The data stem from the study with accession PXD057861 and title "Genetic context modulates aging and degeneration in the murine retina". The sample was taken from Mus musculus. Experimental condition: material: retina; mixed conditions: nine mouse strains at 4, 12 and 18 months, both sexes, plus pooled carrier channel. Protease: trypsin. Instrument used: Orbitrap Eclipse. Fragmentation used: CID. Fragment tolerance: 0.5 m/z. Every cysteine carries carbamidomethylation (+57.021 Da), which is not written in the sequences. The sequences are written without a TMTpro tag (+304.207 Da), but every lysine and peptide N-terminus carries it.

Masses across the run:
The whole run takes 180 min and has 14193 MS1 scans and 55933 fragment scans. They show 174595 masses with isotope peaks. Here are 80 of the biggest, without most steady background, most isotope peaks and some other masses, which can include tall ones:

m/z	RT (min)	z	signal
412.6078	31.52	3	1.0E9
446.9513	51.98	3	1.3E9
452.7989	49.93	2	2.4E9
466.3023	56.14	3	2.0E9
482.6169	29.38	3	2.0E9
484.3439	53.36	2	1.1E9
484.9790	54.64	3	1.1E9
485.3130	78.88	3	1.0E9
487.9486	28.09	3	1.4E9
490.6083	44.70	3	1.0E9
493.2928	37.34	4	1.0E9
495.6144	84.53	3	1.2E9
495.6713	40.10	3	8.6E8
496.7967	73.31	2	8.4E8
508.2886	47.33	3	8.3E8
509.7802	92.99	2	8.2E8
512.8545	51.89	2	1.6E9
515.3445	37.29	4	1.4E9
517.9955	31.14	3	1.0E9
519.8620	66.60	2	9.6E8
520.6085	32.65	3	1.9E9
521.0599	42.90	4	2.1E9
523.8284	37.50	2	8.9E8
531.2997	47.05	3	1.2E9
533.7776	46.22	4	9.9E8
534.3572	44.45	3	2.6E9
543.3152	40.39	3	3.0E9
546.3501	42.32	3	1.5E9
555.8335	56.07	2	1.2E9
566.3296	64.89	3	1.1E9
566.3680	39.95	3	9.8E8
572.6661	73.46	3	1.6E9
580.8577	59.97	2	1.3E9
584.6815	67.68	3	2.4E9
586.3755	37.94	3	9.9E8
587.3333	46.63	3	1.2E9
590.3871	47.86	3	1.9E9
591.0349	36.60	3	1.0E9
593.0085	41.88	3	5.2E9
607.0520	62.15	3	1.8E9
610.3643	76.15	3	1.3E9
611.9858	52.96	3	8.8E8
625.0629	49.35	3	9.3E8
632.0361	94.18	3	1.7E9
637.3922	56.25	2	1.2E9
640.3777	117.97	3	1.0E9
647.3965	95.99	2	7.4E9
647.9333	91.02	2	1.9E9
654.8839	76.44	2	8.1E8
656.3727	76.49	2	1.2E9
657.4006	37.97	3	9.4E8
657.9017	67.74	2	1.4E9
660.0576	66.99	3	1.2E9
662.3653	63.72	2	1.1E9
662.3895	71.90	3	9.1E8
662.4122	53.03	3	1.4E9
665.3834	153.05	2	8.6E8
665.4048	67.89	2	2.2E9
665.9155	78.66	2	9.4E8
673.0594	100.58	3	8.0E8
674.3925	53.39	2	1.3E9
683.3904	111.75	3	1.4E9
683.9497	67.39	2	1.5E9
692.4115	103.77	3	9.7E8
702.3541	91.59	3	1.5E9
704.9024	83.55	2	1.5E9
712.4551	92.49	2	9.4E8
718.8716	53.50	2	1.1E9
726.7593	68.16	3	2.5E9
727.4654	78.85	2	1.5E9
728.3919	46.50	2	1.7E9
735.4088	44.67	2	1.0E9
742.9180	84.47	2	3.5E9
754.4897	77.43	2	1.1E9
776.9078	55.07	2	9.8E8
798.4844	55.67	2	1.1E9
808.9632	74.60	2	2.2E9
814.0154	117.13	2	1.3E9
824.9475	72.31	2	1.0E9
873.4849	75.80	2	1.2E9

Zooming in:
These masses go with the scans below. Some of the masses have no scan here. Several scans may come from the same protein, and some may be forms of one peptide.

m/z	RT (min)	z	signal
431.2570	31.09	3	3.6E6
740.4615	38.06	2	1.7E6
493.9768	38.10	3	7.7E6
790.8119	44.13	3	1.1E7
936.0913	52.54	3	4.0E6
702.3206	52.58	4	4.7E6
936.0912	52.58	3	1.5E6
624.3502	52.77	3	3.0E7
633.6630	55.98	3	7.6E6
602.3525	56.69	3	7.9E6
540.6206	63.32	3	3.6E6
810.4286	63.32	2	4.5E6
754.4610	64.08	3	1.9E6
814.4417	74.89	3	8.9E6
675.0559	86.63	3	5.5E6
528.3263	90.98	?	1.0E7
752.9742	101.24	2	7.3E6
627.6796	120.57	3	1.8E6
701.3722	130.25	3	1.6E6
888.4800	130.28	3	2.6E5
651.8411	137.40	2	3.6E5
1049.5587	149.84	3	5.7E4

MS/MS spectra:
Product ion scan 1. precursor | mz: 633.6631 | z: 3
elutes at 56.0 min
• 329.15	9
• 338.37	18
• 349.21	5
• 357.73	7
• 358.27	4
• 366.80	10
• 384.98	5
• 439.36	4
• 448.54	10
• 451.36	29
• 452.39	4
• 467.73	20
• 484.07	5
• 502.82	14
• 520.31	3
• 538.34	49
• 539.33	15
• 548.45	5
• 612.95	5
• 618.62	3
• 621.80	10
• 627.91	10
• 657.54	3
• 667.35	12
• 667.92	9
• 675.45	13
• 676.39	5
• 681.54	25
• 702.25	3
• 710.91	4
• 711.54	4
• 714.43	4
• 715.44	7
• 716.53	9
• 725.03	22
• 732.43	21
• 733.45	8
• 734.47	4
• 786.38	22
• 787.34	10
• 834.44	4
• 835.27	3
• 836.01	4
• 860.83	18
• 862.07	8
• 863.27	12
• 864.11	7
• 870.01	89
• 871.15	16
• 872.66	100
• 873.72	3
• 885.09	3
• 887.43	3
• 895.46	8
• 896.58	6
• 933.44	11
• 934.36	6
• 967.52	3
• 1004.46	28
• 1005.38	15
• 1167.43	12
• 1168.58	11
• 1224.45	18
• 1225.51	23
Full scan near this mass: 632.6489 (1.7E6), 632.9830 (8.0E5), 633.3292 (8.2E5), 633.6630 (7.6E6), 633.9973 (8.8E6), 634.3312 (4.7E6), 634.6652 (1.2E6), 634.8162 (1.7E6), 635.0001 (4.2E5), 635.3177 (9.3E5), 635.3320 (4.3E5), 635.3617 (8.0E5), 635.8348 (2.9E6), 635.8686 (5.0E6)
Assigned peaks:
451.36,y1 +K
538.34,y2 +S
675.45,y3 +H
338.37,y3 2+
732.43,y4 +G
366.80,y4 2+
895.46,y5 +Y
448.54,y5 2+
716.53,y10 2+
786.38,b4
933.44,b5 +F
467.73,b5 2+
1004.46,b6 +A
502.82,b6 2+
1167.43,b7 +Y
1224.45,b8 +G
612.95,b8 2+
681.54,b9 2+ +H
725.03,b10 2+ +S
520.31,y2-H2O
714.43,y4-H2O
439.36,y5-H2O 2+
452.39,y1 isotope
539.33,y2 isotope
676.39,y3 isotope
733.45,y4 isotope
787.34,b4 isotope
896.58,y5 isotope
934.36,b5 isotope
1005.38,b6 isotope
1168.58,b7 isotope
Candidate peptides:
* YCSAFAYGHSK, 0.99

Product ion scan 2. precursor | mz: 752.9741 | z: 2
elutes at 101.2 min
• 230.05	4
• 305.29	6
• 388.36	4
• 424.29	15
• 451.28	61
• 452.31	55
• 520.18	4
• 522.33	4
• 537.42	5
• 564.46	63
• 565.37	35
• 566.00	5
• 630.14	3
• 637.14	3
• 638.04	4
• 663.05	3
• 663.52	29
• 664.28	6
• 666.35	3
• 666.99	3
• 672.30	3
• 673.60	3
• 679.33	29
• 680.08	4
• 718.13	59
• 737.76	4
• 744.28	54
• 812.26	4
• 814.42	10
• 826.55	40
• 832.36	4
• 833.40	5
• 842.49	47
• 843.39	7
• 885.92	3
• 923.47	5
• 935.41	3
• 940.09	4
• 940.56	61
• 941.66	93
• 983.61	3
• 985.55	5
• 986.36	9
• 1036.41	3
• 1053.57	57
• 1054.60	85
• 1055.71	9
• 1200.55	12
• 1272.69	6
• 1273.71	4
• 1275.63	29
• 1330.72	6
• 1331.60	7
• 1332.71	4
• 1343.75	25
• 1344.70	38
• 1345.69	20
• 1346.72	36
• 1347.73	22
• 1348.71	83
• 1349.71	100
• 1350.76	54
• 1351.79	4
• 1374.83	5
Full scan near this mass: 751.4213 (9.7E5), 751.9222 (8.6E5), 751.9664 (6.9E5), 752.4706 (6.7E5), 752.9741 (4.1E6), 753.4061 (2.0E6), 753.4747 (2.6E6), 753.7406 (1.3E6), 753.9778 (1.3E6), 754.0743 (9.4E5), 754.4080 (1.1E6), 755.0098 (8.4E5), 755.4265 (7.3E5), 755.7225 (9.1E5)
Assigned peaks:
451.28,y1 +K
564.46,y2 +I
663.52,y3 +V
826.55,y4 +Y
940.56,y5 +N
1053.57,y6 +I
679.33,b3 +FIN
842.49,b4 +Y
941.66,b5 +V
1054.60,b6 +I
424.29,a1
537.42,a2
814.42,a4
744.28,prec-H2O 2+
843.39,b4 isotope
1055.71,b6 isotope
Candidate peptides:
* FINYVIK, 0.99

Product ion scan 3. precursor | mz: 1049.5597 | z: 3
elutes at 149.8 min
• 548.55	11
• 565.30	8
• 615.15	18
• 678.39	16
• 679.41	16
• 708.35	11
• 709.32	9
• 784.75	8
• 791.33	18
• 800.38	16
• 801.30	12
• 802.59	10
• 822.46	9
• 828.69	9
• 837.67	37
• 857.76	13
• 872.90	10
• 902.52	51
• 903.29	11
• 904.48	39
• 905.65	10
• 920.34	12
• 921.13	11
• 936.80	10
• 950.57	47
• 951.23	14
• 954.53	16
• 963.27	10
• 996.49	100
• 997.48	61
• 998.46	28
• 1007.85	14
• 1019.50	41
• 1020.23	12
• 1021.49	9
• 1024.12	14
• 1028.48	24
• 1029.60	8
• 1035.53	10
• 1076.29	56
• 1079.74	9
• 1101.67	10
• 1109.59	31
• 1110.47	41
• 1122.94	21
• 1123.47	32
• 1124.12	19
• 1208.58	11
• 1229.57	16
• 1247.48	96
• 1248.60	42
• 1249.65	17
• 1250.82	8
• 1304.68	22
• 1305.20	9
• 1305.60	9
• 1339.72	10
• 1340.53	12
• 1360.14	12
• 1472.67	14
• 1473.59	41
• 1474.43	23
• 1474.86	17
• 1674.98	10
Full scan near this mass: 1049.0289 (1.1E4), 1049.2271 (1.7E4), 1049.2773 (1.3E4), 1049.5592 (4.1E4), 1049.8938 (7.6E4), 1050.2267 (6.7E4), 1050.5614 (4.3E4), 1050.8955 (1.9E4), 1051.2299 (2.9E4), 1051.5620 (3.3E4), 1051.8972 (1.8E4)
Assigned peaks:
800.38,y7
996.49,y9 +PV
1109.59,y10 +L
837.67,y16 2+
950.57,y18 2+ +PE
1024.12,y19 2+ +F
1123.47,y21 2+ +PT
1473.59,b10
857.76,b13 2+ +PSG
963.27,b15 2+ +PL
1019.50,b16 2+ +L
1076.29,b17 2+ +L
1229.57,b8-H2O
1247.48,b8 or y23 2+
997.48,y9 isotope
1474.43,b10 isotope
Candidate peptides:
* DFSFTPTFPEPSGPLLLPVCPLPTGR, 0.90

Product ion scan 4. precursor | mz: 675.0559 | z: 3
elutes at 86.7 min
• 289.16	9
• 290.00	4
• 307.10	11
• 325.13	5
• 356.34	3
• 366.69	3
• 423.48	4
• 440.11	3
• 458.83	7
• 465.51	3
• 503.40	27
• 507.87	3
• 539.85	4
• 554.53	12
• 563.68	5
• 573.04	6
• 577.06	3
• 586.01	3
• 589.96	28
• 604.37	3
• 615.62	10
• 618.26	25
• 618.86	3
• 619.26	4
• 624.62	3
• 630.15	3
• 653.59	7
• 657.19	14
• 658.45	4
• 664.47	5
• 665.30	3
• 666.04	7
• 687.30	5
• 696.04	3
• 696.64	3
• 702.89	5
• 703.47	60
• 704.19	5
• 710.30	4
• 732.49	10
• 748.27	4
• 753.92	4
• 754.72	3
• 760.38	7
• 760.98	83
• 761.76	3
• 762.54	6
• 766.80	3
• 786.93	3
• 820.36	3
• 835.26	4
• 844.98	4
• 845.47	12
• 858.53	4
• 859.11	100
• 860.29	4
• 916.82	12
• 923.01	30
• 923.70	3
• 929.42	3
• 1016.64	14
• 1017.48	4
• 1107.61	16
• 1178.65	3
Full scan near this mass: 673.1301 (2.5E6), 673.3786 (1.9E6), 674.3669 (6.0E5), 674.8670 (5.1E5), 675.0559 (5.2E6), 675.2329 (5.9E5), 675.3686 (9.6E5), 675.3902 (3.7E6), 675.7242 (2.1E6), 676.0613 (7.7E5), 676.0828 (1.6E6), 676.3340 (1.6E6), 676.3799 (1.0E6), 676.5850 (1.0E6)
Assigned peaks:
307.10,y2 +QC
503.40,y4 +PV
618.26,y5 +D
1107.61,y7 +GK
554.53,y7 2+
1178.65,y8 +A
589.96,y8 2+
604.37,b3 +VTV
732.49,b5 +AG
845.47,b6 +L
458.83,b7 2+ +A
703.47,b9 2+ +GK
760.98,b10 2+ +D
859.11,b12 2+ +PV
923.01,b13 2+ +Q
289.16,y2-H2O
Candidate peptides:
* VTVAGLAGKDPVQC, 0.99

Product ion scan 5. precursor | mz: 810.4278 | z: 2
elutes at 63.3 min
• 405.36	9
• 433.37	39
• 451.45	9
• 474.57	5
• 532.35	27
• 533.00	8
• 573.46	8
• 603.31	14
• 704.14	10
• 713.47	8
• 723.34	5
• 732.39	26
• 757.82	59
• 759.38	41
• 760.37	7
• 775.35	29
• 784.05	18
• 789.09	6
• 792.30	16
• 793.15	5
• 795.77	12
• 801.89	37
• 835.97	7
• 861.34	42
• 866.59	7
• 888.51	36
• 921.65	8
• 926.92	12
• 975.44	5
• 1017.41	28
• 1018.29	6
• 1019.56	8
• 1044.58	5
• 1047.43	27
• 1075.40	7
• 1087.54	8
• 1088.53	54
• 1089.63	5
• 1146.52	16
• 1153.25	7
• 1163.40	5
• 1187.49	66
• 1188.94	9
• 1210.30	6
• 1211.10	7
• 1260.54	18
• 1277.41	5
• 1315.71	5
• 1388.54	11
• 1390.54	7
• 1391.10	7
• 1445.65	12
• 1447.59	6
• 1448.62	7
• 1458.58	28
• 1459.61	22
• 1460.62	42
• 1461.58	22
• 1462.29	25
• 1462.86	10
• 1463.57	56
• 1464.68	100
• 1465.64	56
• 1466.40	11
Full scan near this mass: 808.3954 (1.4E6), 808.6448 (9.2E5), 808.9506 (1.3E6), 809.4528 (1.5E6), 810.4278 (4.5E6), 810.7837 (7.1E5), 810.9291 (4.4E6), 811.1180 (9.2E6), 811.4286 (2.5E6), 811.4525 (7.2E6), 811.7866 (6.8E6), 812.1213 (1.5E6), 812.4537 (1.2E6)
Assigned peaks:
573.46,y5
759.38,y6 +W
888.51,y7 +E
1017.41,y8 +E
1088.53,y9 +A
1187.49,y10 +V
433.37,b1 +Q
532.35,b2 +V
603.31,b3 +A
732.39,b4 +E
861.34,b5 +E
1047.43,b6 +W
1146.52,b7 +V
1260.54,b8 +N
1388.54,b9 +Q
1445.65,b10 +G
405.36,a1
1019.56,a6
760.37,y6 isotope
1018.29,y8 isotope
1089.63,y9 isotope
Candidate peptides:
* QVAEEWVNQGR, 0.99

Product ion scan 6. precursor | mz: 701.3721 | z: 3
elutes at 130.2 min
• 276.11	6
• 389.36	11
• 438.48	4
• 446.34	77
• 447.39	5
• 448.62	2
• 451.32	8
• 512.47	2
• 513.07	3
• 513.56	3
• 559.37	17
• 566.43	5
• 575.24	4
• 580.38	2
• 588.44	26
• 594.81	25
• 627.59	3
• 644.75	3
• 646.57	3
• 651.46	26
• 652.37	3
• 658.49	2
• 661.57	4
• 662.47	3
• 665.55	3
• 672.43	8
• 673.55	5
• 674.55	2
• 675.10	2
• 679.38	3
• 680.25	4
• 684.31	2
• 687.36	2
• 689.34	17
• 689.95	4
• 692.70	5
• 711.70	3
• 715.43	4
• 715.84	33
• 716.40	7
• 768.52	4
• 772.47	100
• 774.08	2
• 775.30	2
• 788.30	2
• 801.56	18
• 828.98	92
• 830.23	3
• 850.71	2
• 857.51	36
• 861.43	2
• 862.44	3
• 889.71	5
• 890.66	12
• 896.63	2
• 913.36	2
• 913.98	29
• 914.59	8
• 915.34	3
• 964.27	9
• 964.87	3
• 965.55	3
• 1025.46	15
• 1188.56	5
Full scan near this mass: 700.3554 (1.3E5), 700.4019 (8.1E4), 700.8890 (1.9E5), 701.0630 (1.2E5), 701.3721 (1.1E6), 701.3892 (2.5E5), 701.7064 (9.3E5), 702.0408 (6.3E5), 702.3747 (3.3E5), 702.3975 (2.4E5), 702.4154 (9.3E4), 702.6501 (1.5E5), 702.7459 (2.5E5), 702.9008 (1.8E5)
Assigned peaks:
276.11,y2 +TR
389.36,y3 +I
446.34,y4 +G
559.37,y5 +L
672.43,y6 +I
801.56,y7 +E
914.59,y8 +L
1025.46,b6
1188.56,b7 +Y
651.46,b8 2+ +L
715.84,b9 2+ +E
772.47,b10 2+ +I
828.98,b11 2+ +L
857.51,b12 2+ +G
913.98,b13 2+ +I
964.27,b14 2+ +T
594.81,b7 2+ or y10-H2O 2+
447.39,y4 isotope
Candidate peptides:
* FEGEEEYLEILGITR, 0.99

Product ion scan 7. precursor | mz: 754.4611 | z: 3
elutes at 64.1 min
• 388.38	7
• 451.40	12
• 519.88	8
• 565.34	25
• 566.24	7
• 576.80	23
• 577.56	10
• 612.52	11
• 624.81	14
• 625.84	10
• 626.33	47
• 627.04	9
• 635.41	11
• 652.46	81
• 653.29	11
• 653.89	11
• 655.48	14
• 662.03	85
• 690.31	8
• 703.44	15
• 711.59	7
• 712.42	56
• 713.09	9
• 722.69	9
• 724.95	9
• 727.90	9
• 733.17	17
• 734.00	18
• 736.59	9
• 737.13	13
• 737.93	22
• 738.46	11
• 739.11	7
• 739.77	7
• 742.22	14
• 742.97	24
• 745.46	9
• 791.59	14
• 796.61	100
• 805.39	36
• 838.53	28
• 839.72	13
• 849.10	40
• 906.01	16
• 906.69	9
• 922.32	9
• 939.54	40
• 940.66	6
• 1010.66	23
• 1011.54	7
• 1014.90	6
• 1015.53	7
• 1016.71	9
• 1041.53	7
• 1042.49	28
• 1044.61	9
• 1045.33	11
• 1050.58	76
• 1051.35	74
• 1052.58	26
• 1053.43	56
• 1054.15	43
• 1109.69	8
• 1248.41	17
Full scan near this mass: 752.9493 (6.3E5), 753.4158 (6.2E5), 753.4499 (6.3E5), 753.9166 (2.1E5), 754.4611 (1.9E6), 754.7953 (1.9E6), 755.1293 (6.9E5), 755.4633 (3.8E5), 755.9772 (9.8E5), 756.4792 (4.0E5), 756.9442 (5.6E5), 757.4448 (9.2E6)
Assigned peaks:
451.40,y1 +K
565.34,y2 +N
652.46,y3 +S
838.53,y5 +SV
939.54,y6 +T
1010.66,y7 +A
1109.69,y8 +V
612.52,y9 2+ +N
519.88,b4 2+
576.80,b5 2+ +N
626.33,b6 2+ +V
662.03,b7 2+ +A
712.42,b8 2+ +T
805.39,b10 2+ +SV
849.10,b11 2+ +S
906.01,b12 2+ +N
635.41,y3-NH3
703.44,b8-H2O 2+
796.61,a2
566.24,y2 isotope
653.29,y3 isotope
839.72,y5 isotope
940.66,y6 isotope
1011.54,y7 isotope
Candidate peptides:
* SKLTNVATSVSNK, 0.99

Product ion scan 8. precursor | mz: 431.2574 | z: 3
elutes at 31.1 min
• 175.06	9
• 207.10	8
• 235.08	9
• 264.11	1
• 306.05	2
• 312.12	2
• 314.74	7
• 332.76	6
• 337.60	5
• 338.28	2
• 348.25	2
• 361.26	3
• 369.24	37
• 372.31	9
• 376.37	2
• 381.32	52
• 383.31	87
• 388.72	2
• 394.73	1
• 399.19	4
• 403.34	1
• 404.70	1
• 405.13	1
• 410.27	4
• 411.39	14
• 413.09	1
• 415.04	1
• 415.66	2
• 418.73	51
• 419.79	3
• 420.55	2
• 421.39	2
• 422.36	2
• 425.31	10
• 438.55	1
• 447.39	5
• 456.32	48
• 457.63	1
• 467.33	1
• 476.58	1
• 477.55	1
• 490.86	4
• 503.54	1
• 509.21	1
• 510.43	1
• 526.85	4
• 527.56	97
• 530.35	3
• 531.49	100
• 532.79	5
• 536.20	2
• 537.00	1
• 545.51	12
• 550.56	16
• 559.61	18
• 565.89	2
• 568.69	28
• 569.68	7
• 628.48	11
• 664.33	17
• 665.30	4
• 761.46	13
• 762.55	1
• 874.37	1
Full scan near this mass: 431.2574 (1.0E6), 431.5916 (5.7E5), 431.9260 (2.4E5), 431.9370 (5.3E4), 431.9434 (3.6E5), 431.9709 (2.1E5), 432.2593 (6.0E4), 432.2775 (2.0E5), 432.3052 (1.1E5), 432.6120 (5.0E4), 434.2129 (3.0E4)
Assigned peaks:
175.06,y1 +R
399.19,y3 +SH
456.32,y4 +G
527.56,y5 +A
664.33,y6 +H
332.76,y6 2+
761.46,y7 +P
381.32,y7 2+
531.49,b2 +LI
628.48,b3 +P
383.31,b4 2+ +H
418.73,b5 2+ +A
447.39,b6 2+ +G
490.86,b7 2+ +S
559.61,b8 2+ +H
372.31,y7-H2O 2+
550.56,b8-H2O 2+
425.31,prec-H2O 3+
665.30,y6 isotope
762.55,y7 isotope
Candidate peptides:
* LIPHAGSHR, 0.99

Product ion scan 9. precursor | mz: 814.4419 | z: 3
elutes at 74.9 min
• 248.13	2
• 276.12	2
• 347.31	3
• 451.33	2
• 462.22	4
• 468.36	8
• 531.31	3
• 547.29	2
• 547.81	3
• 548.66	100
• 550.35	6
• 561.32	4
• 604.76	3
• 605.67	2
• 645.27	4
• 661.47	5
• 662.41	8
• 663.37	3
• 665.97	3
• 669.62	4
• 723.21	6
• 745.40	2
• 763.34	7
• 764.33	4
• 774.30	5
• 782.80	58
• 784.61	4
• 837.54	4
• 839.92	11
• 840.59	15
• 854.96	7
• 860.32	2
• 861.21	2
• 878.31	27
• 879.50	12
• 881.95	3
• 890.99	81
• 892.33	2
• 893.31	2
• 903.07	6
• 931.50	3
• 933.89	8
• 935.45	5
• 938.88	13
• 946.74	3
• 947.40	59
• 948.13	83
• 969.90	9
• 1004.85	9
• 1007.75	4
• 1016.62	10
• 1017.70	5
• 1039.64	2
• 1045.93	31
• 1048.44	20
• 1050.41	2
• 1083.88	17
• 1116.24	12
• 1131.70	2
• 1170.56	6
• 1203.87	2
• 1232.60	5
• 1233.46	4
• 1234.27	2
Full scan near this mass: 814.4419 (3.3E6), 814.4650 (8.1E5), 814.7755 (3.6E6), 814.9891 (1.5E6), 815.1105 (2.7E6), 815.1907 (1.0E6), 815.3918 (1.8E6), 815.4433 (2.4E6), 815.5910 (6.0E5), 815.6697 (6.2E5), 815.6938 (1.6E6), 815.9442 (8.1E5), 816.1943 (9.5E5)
Assigned peaks:
547.29,y4
1232.60,y11
645.27,y12 2+ +G
1050.41,b7
947.40,b16 2+
661.47,b3-H2O
662.41,b3-NH3
931.50,b6-H2O
663.37,b3-NH3 isotope
1233.46,y11 isotope
Candidate peptides:
* NIFVNGTTGEGLSLSVSERR as its M+1 isotope, 0.40
* ETLLHEREILEENAERR, 0.25
* NIFVN[Deamidated]GTTGEGLSLSVSERR, 0.10

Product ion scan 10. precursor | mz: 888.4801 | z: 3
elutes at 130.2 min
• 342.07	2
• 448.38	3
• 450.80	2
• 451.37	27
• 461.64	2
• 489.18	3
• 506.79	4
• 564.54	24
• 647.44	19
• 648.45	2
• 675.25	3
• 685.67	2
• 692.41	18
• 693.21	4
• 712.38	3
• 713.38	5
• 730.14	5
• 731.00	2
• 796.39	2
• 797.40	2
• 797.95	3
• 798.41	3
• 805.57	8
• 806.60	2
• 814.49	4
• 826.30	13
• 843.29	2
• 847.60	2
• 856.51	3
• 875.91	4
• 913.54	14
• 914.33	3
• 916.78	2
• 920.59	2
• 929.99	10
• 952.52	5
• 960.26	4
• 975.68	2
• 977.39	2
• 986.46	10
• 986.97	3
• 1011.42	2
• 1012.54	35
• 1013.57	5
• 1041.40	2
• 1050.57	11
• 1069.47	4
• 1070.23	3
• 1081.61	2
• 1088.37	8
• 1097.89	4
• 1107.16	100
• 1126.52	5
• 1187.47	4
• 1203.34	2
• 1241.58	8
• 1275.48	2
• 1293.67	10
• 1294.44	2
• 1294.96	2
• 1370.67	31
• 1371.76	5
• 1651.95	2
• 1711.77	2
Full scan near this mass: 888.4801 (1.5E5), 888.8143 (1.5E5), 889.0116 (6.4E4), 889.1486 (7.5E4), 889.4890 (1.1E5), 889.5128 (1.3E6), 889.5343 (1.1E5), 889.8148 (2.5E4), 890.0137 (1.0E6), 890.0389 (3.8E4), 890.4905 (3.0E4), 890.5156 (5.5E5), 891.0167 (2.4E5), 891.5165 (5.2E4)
Assigned peaks:
451.37,y1 +K
564.54,y2 +I
692.41,y3 +Q
805.57,y4 +L
952.52,y5 +F
1081.61,y6 +E
1293.67,y8 +PD
647.44,y8 2+
797.95,y11 2+ +GDE
1651.95,y12 +G
826.30,y12 2+
875.91,y13 2+ +V
713.38,b4
814.49,b5 +T
913.54,b6 +V
1012.54,b7 +V
1069.47,b8 +G
1126.52,b9 +G
1241.58,b10 +D
1370.67,b11 +E
1711.77,b14 +PDE
856.51,b14 2+
929.99,b15 2+ +F
986.46,b16 2+ +L
1050.57,b17 2+ +Q
1107.16,b18 2+ +I
796.39,b5-H2O
847.60,b14-H2O 2+
806.60,y4 isotope
1013.57,b7 isotope
1371.76,b11 isotope
Candidate peptides:
* GFGFTVVGGDEPDEFLQIK, 0.99

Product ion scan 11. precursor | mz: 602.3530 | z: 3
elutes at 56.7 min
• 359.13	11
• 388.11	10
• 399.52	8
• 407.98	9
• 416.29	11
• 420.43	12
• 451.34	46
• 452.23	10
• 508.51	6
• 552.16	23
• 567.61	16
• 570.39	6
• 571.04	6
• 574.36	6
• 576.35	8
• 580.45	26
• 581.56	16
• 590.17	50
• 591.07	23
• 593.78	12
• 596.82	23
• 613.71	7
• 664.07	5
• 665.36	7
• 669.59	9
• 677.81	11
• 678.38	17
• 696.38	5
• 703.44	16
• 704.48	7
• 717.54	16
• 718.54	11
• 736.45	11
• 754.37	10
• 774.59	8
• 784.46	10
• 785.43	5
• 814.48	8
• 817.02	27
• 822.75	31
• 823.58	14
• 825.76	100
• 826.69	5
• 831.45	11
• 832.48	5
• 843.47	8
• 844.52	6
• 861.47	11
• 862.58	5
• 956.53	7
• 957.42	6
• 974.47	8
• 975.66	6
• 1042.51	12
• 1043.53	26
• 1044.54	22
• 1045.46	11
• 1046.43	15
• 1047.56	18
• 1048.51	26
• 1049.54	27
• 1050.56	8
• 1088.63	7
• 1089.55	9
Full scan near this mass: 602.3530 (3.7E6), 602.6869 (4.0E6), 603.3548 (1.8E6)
Assigned peaks:
451.34,y1 +K
580.45,y2 +E
717.54,y3 +H
831.45,y4 +N
416.29,y4 2+
552.16,y7 2+ +ASI
574.36,b3 +GVI
703.44,b4 +E
774.59,b5 +A
388.11,b5 2+
861.47,b6 +S
974.47,b7 +I
1088.63,b8 +N
613.71,b9 2+ +H
677.81,b10 2+ +E
814.48,y4-NH3
664.07,y9-H2O 2+
956.53,b7-H2O
452.23,y1 isotope
704.48,b4 isotope
832.48,y4 isotope
862.58,b6 isotope
Candidate peptides:
* GVIEASINHEK, 0.99

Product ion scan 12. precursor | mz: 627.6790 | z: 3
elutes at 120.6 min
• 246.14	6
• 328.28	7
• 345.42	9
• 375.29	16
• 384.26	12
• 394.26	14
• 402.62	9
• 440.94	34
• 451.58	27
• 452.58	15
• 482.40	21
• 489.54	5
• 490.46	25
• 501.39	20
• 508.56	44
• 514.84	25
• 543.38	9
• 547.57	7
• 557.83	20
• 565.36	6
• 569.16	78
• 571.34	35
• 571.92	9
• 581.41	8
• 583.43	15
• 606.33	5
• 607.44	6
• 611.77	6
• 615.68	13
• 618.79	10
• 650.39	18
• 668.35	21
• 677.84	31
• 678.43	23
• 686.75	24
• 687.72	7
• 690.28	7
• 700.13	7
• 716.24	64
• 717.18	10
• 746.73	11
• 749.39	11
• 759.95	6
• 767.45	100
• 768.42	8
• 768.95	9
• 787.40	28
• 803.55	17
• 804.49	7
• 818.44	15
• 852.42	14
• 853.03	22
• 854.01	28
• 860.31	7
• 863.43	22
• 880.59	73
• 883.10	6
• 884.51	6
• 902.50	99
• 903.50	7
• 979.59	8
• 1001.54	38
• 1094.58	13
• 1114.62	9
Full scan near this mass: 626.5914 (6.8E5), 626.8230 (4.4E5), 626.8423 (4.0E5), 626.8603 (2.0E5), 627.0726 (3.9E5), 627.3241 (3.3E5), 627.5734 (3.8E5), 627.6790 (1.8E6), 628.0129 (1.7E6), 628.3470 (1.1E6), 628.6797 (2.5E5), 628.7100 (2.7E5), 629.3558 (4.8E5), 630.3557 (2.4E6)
Assigned peaks:
246.14,y2 +AR
482.40,y4 +HV
569.16,y5 +S
716.24,y6 +F
787.40,y7 +A
394.26,y7 2+
902.50,y8 +D
1001.54,y9 +V
501.39,y9 2+
1114.62,y10 +L
557.83,y10 2+
607.44,y11 2+ +V
581.41,b2 +FE
668.35,b3 +S
767.45,b4 +V
880.59,b5 +L
440.94,b5 2+
979.59,b6 +V
490.46,b6 2+
1094.58,b7 +D
583.43,b8 2+ +A
768.95,b11 2+ +FSH
818.44,b12 2+ +V
854.01,b13 2+ +A
328.28,y3-NH3
884.51,y8-H2O
650.39,b3-H2O
749.39,b4-H2O
759.95,b11-H2O 2+
717.18,y6 isotope
768.42,b4 isotope
903.50,y8 isotope
Candidate peptides:
* FESVLVDAFSHVAR, 0.99

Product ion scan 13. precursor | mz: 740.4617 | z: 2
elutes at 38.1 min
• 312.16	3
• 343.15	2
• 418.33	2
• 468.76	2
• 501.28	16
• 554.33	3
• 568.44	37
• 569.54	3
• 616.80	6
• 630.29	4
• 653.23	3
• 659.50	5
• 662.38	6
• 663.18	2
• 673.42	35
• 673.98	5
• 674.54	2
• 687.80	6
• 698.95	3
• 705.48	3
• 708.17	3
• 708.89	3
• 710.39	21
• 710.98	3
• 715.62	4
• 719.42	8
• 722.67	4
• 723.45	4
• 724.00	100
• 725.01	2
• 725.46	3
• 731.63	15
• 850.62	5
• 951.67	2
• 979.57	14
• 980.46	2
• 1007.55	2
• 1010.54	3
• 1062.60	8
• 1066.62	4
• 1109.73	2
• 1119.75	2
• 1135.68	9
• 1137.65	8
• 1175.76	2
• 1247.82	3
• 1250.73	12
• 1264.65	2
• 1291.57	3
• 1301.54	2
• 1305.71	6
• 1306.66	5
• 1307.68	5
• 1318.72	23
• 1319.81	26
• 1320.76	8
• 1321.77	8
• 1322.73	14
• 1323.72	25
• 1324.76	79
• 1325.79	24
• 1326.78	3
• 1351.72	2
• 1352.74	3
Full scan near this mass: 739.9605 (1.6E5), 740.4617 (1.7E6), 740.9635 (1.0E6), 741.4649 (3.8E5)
Assigned peaks:
343.15,y3 +PAR
501.28,y5 +SA
630.29,y6 +E
1062.60,y7 +K
418.33,b1 +L
850.62,b2 +K
979.57,b3 +E
1066.62,b4 +S
1137.65,b5 +A
1305.71,b7 +PA
1119.75,b5-H2O
951.67,a3
731.63,prec-H2O 2+
980.46,b3 isotope
1306.66,b7 isotope
Candidate peptides:
* LKESAPAR, 0.90

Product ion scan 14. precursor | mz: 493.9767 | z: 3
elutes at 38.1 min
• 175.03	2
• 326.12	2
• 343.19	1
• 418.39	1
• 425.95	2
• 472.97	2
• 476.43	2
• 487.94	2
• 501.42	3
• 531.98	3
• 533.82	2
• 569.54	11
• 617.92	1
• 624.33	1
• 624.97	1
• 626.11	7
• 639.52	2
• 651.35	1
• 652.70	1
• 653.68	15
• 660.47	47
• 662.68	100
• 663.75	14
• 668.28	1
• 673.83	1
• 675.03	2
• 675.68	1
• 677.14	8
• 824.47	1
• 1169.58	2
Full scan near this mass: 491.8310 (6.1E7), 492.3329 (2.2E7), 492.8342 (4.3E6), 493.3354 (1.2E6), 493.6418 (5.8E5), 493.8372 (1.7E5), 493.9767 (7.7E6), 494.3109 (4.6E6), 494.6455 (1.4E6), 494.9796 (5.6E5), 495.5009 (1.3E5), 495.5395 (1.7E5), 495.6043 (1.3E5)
Assigned peaks:
501.42,y5
531.98,y7 2+ +KE
569.54,b5 2+
653.68,b7 2+ +PA
326.12,y3-NH3
Candidate peptides:
* LKESAPAR, 0.90

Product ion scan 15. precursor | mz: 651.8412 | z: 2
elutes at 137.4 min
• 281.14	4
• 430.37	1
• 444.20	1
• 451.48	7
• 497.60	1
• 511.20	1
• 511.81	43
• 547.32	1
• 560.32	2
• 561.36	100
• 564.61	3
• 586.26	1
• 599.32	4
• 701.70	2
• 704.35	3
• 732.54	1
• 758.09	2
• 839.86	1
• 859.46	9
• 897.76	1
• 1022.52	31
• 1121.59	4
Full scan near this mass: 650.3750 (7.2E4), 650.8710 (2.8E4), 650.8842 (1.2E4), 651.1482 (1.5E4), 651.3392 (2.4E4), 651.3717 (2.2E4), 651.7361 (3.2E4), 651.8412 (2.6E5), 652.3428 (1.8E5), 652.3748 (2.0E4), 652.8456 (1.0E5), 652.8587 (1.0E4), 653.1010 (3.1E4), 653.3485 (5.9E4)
Assigned peaks:
281.14,y2 +VY
444.20,y3 +Y
704.35,y5 +PY
599.32,b2 +FF
859.46,b4 +PY
1022.52,b5 +Y
1121.59,b6 +V
Candidate peptides:
* FFPYYVY, 0.99

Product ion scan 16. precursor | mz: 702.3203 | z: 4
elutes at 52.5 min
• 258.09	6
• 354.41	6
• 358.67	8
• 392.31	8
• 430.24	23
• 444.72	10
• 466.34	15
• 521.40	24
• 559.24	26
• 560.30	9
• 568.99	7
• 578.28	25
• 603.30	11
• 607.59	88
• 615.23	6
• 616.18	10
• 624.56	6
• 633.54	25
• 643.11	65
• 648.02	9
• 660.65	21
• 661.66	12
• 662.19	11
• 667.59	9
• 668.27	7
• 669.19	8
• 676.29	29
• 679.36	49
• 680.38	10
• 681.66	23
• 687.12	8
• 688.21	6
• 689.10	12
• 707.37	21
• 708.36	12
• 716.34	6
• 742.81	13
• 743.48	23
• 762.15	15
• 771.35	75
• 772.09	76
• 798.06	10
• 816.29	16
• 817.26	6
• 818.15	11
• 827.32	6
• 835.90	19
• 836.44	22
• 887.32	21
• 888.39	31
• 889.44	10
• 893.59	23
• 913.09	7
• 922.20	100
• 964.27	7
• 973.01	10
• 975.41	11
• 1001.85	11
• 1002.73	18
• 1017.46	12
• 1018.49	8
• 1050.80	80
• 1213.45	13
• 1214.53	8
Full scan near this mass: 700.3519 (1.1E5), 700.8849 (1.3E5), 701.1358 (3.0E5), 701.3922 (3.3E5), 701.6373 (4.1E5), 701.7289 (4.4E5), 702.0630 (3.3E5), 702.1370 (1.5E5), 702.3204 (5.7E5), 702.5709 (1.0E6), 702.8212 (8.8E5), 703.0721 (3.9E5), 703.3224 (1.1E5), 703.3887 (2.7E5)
Assigned peaks:
466.34,y3 +YQR
603.30,y4 +H
716.34,y5 +I
358.67,y5 2+
888.39,y7 +GD
444.72,y7 2+
1017.46,y8 +E
1213.45,y10 +PV
607.59,y10 2+
643.11,y11 2+ +A
742.81,y13 2+ +AE
771.35,y14 2+ +G
835.90,y15 2+ +E
893.59,y16 2+ +D
922.20,y17 2+ +G
615.23,y17 3+
1001.85,y18 2+ +C
1050.80,y19 2+ +P
392.31,b1 +S
521.40,b2 +E
578.28,b3 +G
964.27,b6 +EPC
762.15,b12 2+
913.09,y17-H2O 2+
679.36,a4
707.37,b4 or y12 2+
889.44,y7 isotope
1018.49,y8 isotope
1214.53,y10 isotope
Candidate peptides:
* SEGEPCGDEGAEAPVEGDIHYQR, 0.99

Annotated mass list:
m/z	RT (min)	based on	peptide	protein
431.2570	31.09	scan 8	LIPHAGSHR	Crygc (or a close relative)
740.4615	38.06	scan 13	LKESAPAR	Rdh12
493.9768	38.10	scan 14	LKESAPAR	Rdh12
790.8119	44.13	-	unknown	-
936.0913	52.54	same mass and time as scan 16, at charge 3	SEGEPCGDEGAEAPVEGDIHYQR	Slc32a1
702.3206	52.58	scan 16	SEGEPCGDEGAEAPVEGDIHYQR	Slc32a1
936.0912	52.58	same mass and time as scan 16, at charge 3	SEGEPCGDEGAEAPVEGDIHYQR	Slc32a1
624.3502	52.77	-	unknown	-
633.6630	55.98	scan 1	YCSAFAYGHSK	Rdh12
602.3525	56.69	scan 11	GVIEASINHEK	Psmd3
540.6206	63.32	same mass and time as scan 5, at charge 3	QVAEEWVNQGR	Npl
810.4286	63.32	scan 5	QVAEEWVNQGR	Npl
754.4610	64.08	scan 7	SKLTNVATSVSNK	Slc32a1
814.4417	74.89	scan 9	NIFVNGTTGEGLSLSVSERR as its M+1 isotope (only a guess)	Npl, if the peptide is right
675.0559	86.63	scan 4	VTVAGLAGKDPVQC	Park7
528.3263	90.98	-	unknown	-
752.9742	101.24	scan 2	FINYVIK	Npl
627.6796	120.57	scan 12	FESVLVDAFSHVAR	Rprd1b
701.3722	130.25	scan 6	FEGEEEYLEILGITR	Lsamp
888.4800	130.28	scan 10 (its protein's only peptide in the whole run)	GFGFTVVGGDEPDEFLQIK	Magi1 (rests on one peptide)
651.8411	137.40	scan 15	FFPYYVY	Psmb1
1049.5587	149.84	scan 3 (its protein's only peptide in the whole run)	DFSFTPTFPEPSGPLLLPVCPLPTGR	Setd1b (rests on one peptide)

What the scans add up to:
- Scans 1, 13 and 14: 2 peptides of Retinol dehydrogenase 12 (Rdh12, Q8BYK4). These scans cover residues 162-169 and 194-204 of its 316 residues.
- Scans 2 and 5: 2 peptides of N-acetylneuraminate lyase (Npl, Q9DCJ9). These scans cover residues 65-75 and 252-258 of its 320 residues. Scan 9 may belong here too.
- Scans 7 and 16: 2 peptides of Vesicular inhibitory amino acid transporter (Slc32a1, O35633). These scans cover residues 7-19 and 65-87 of its 525 residues.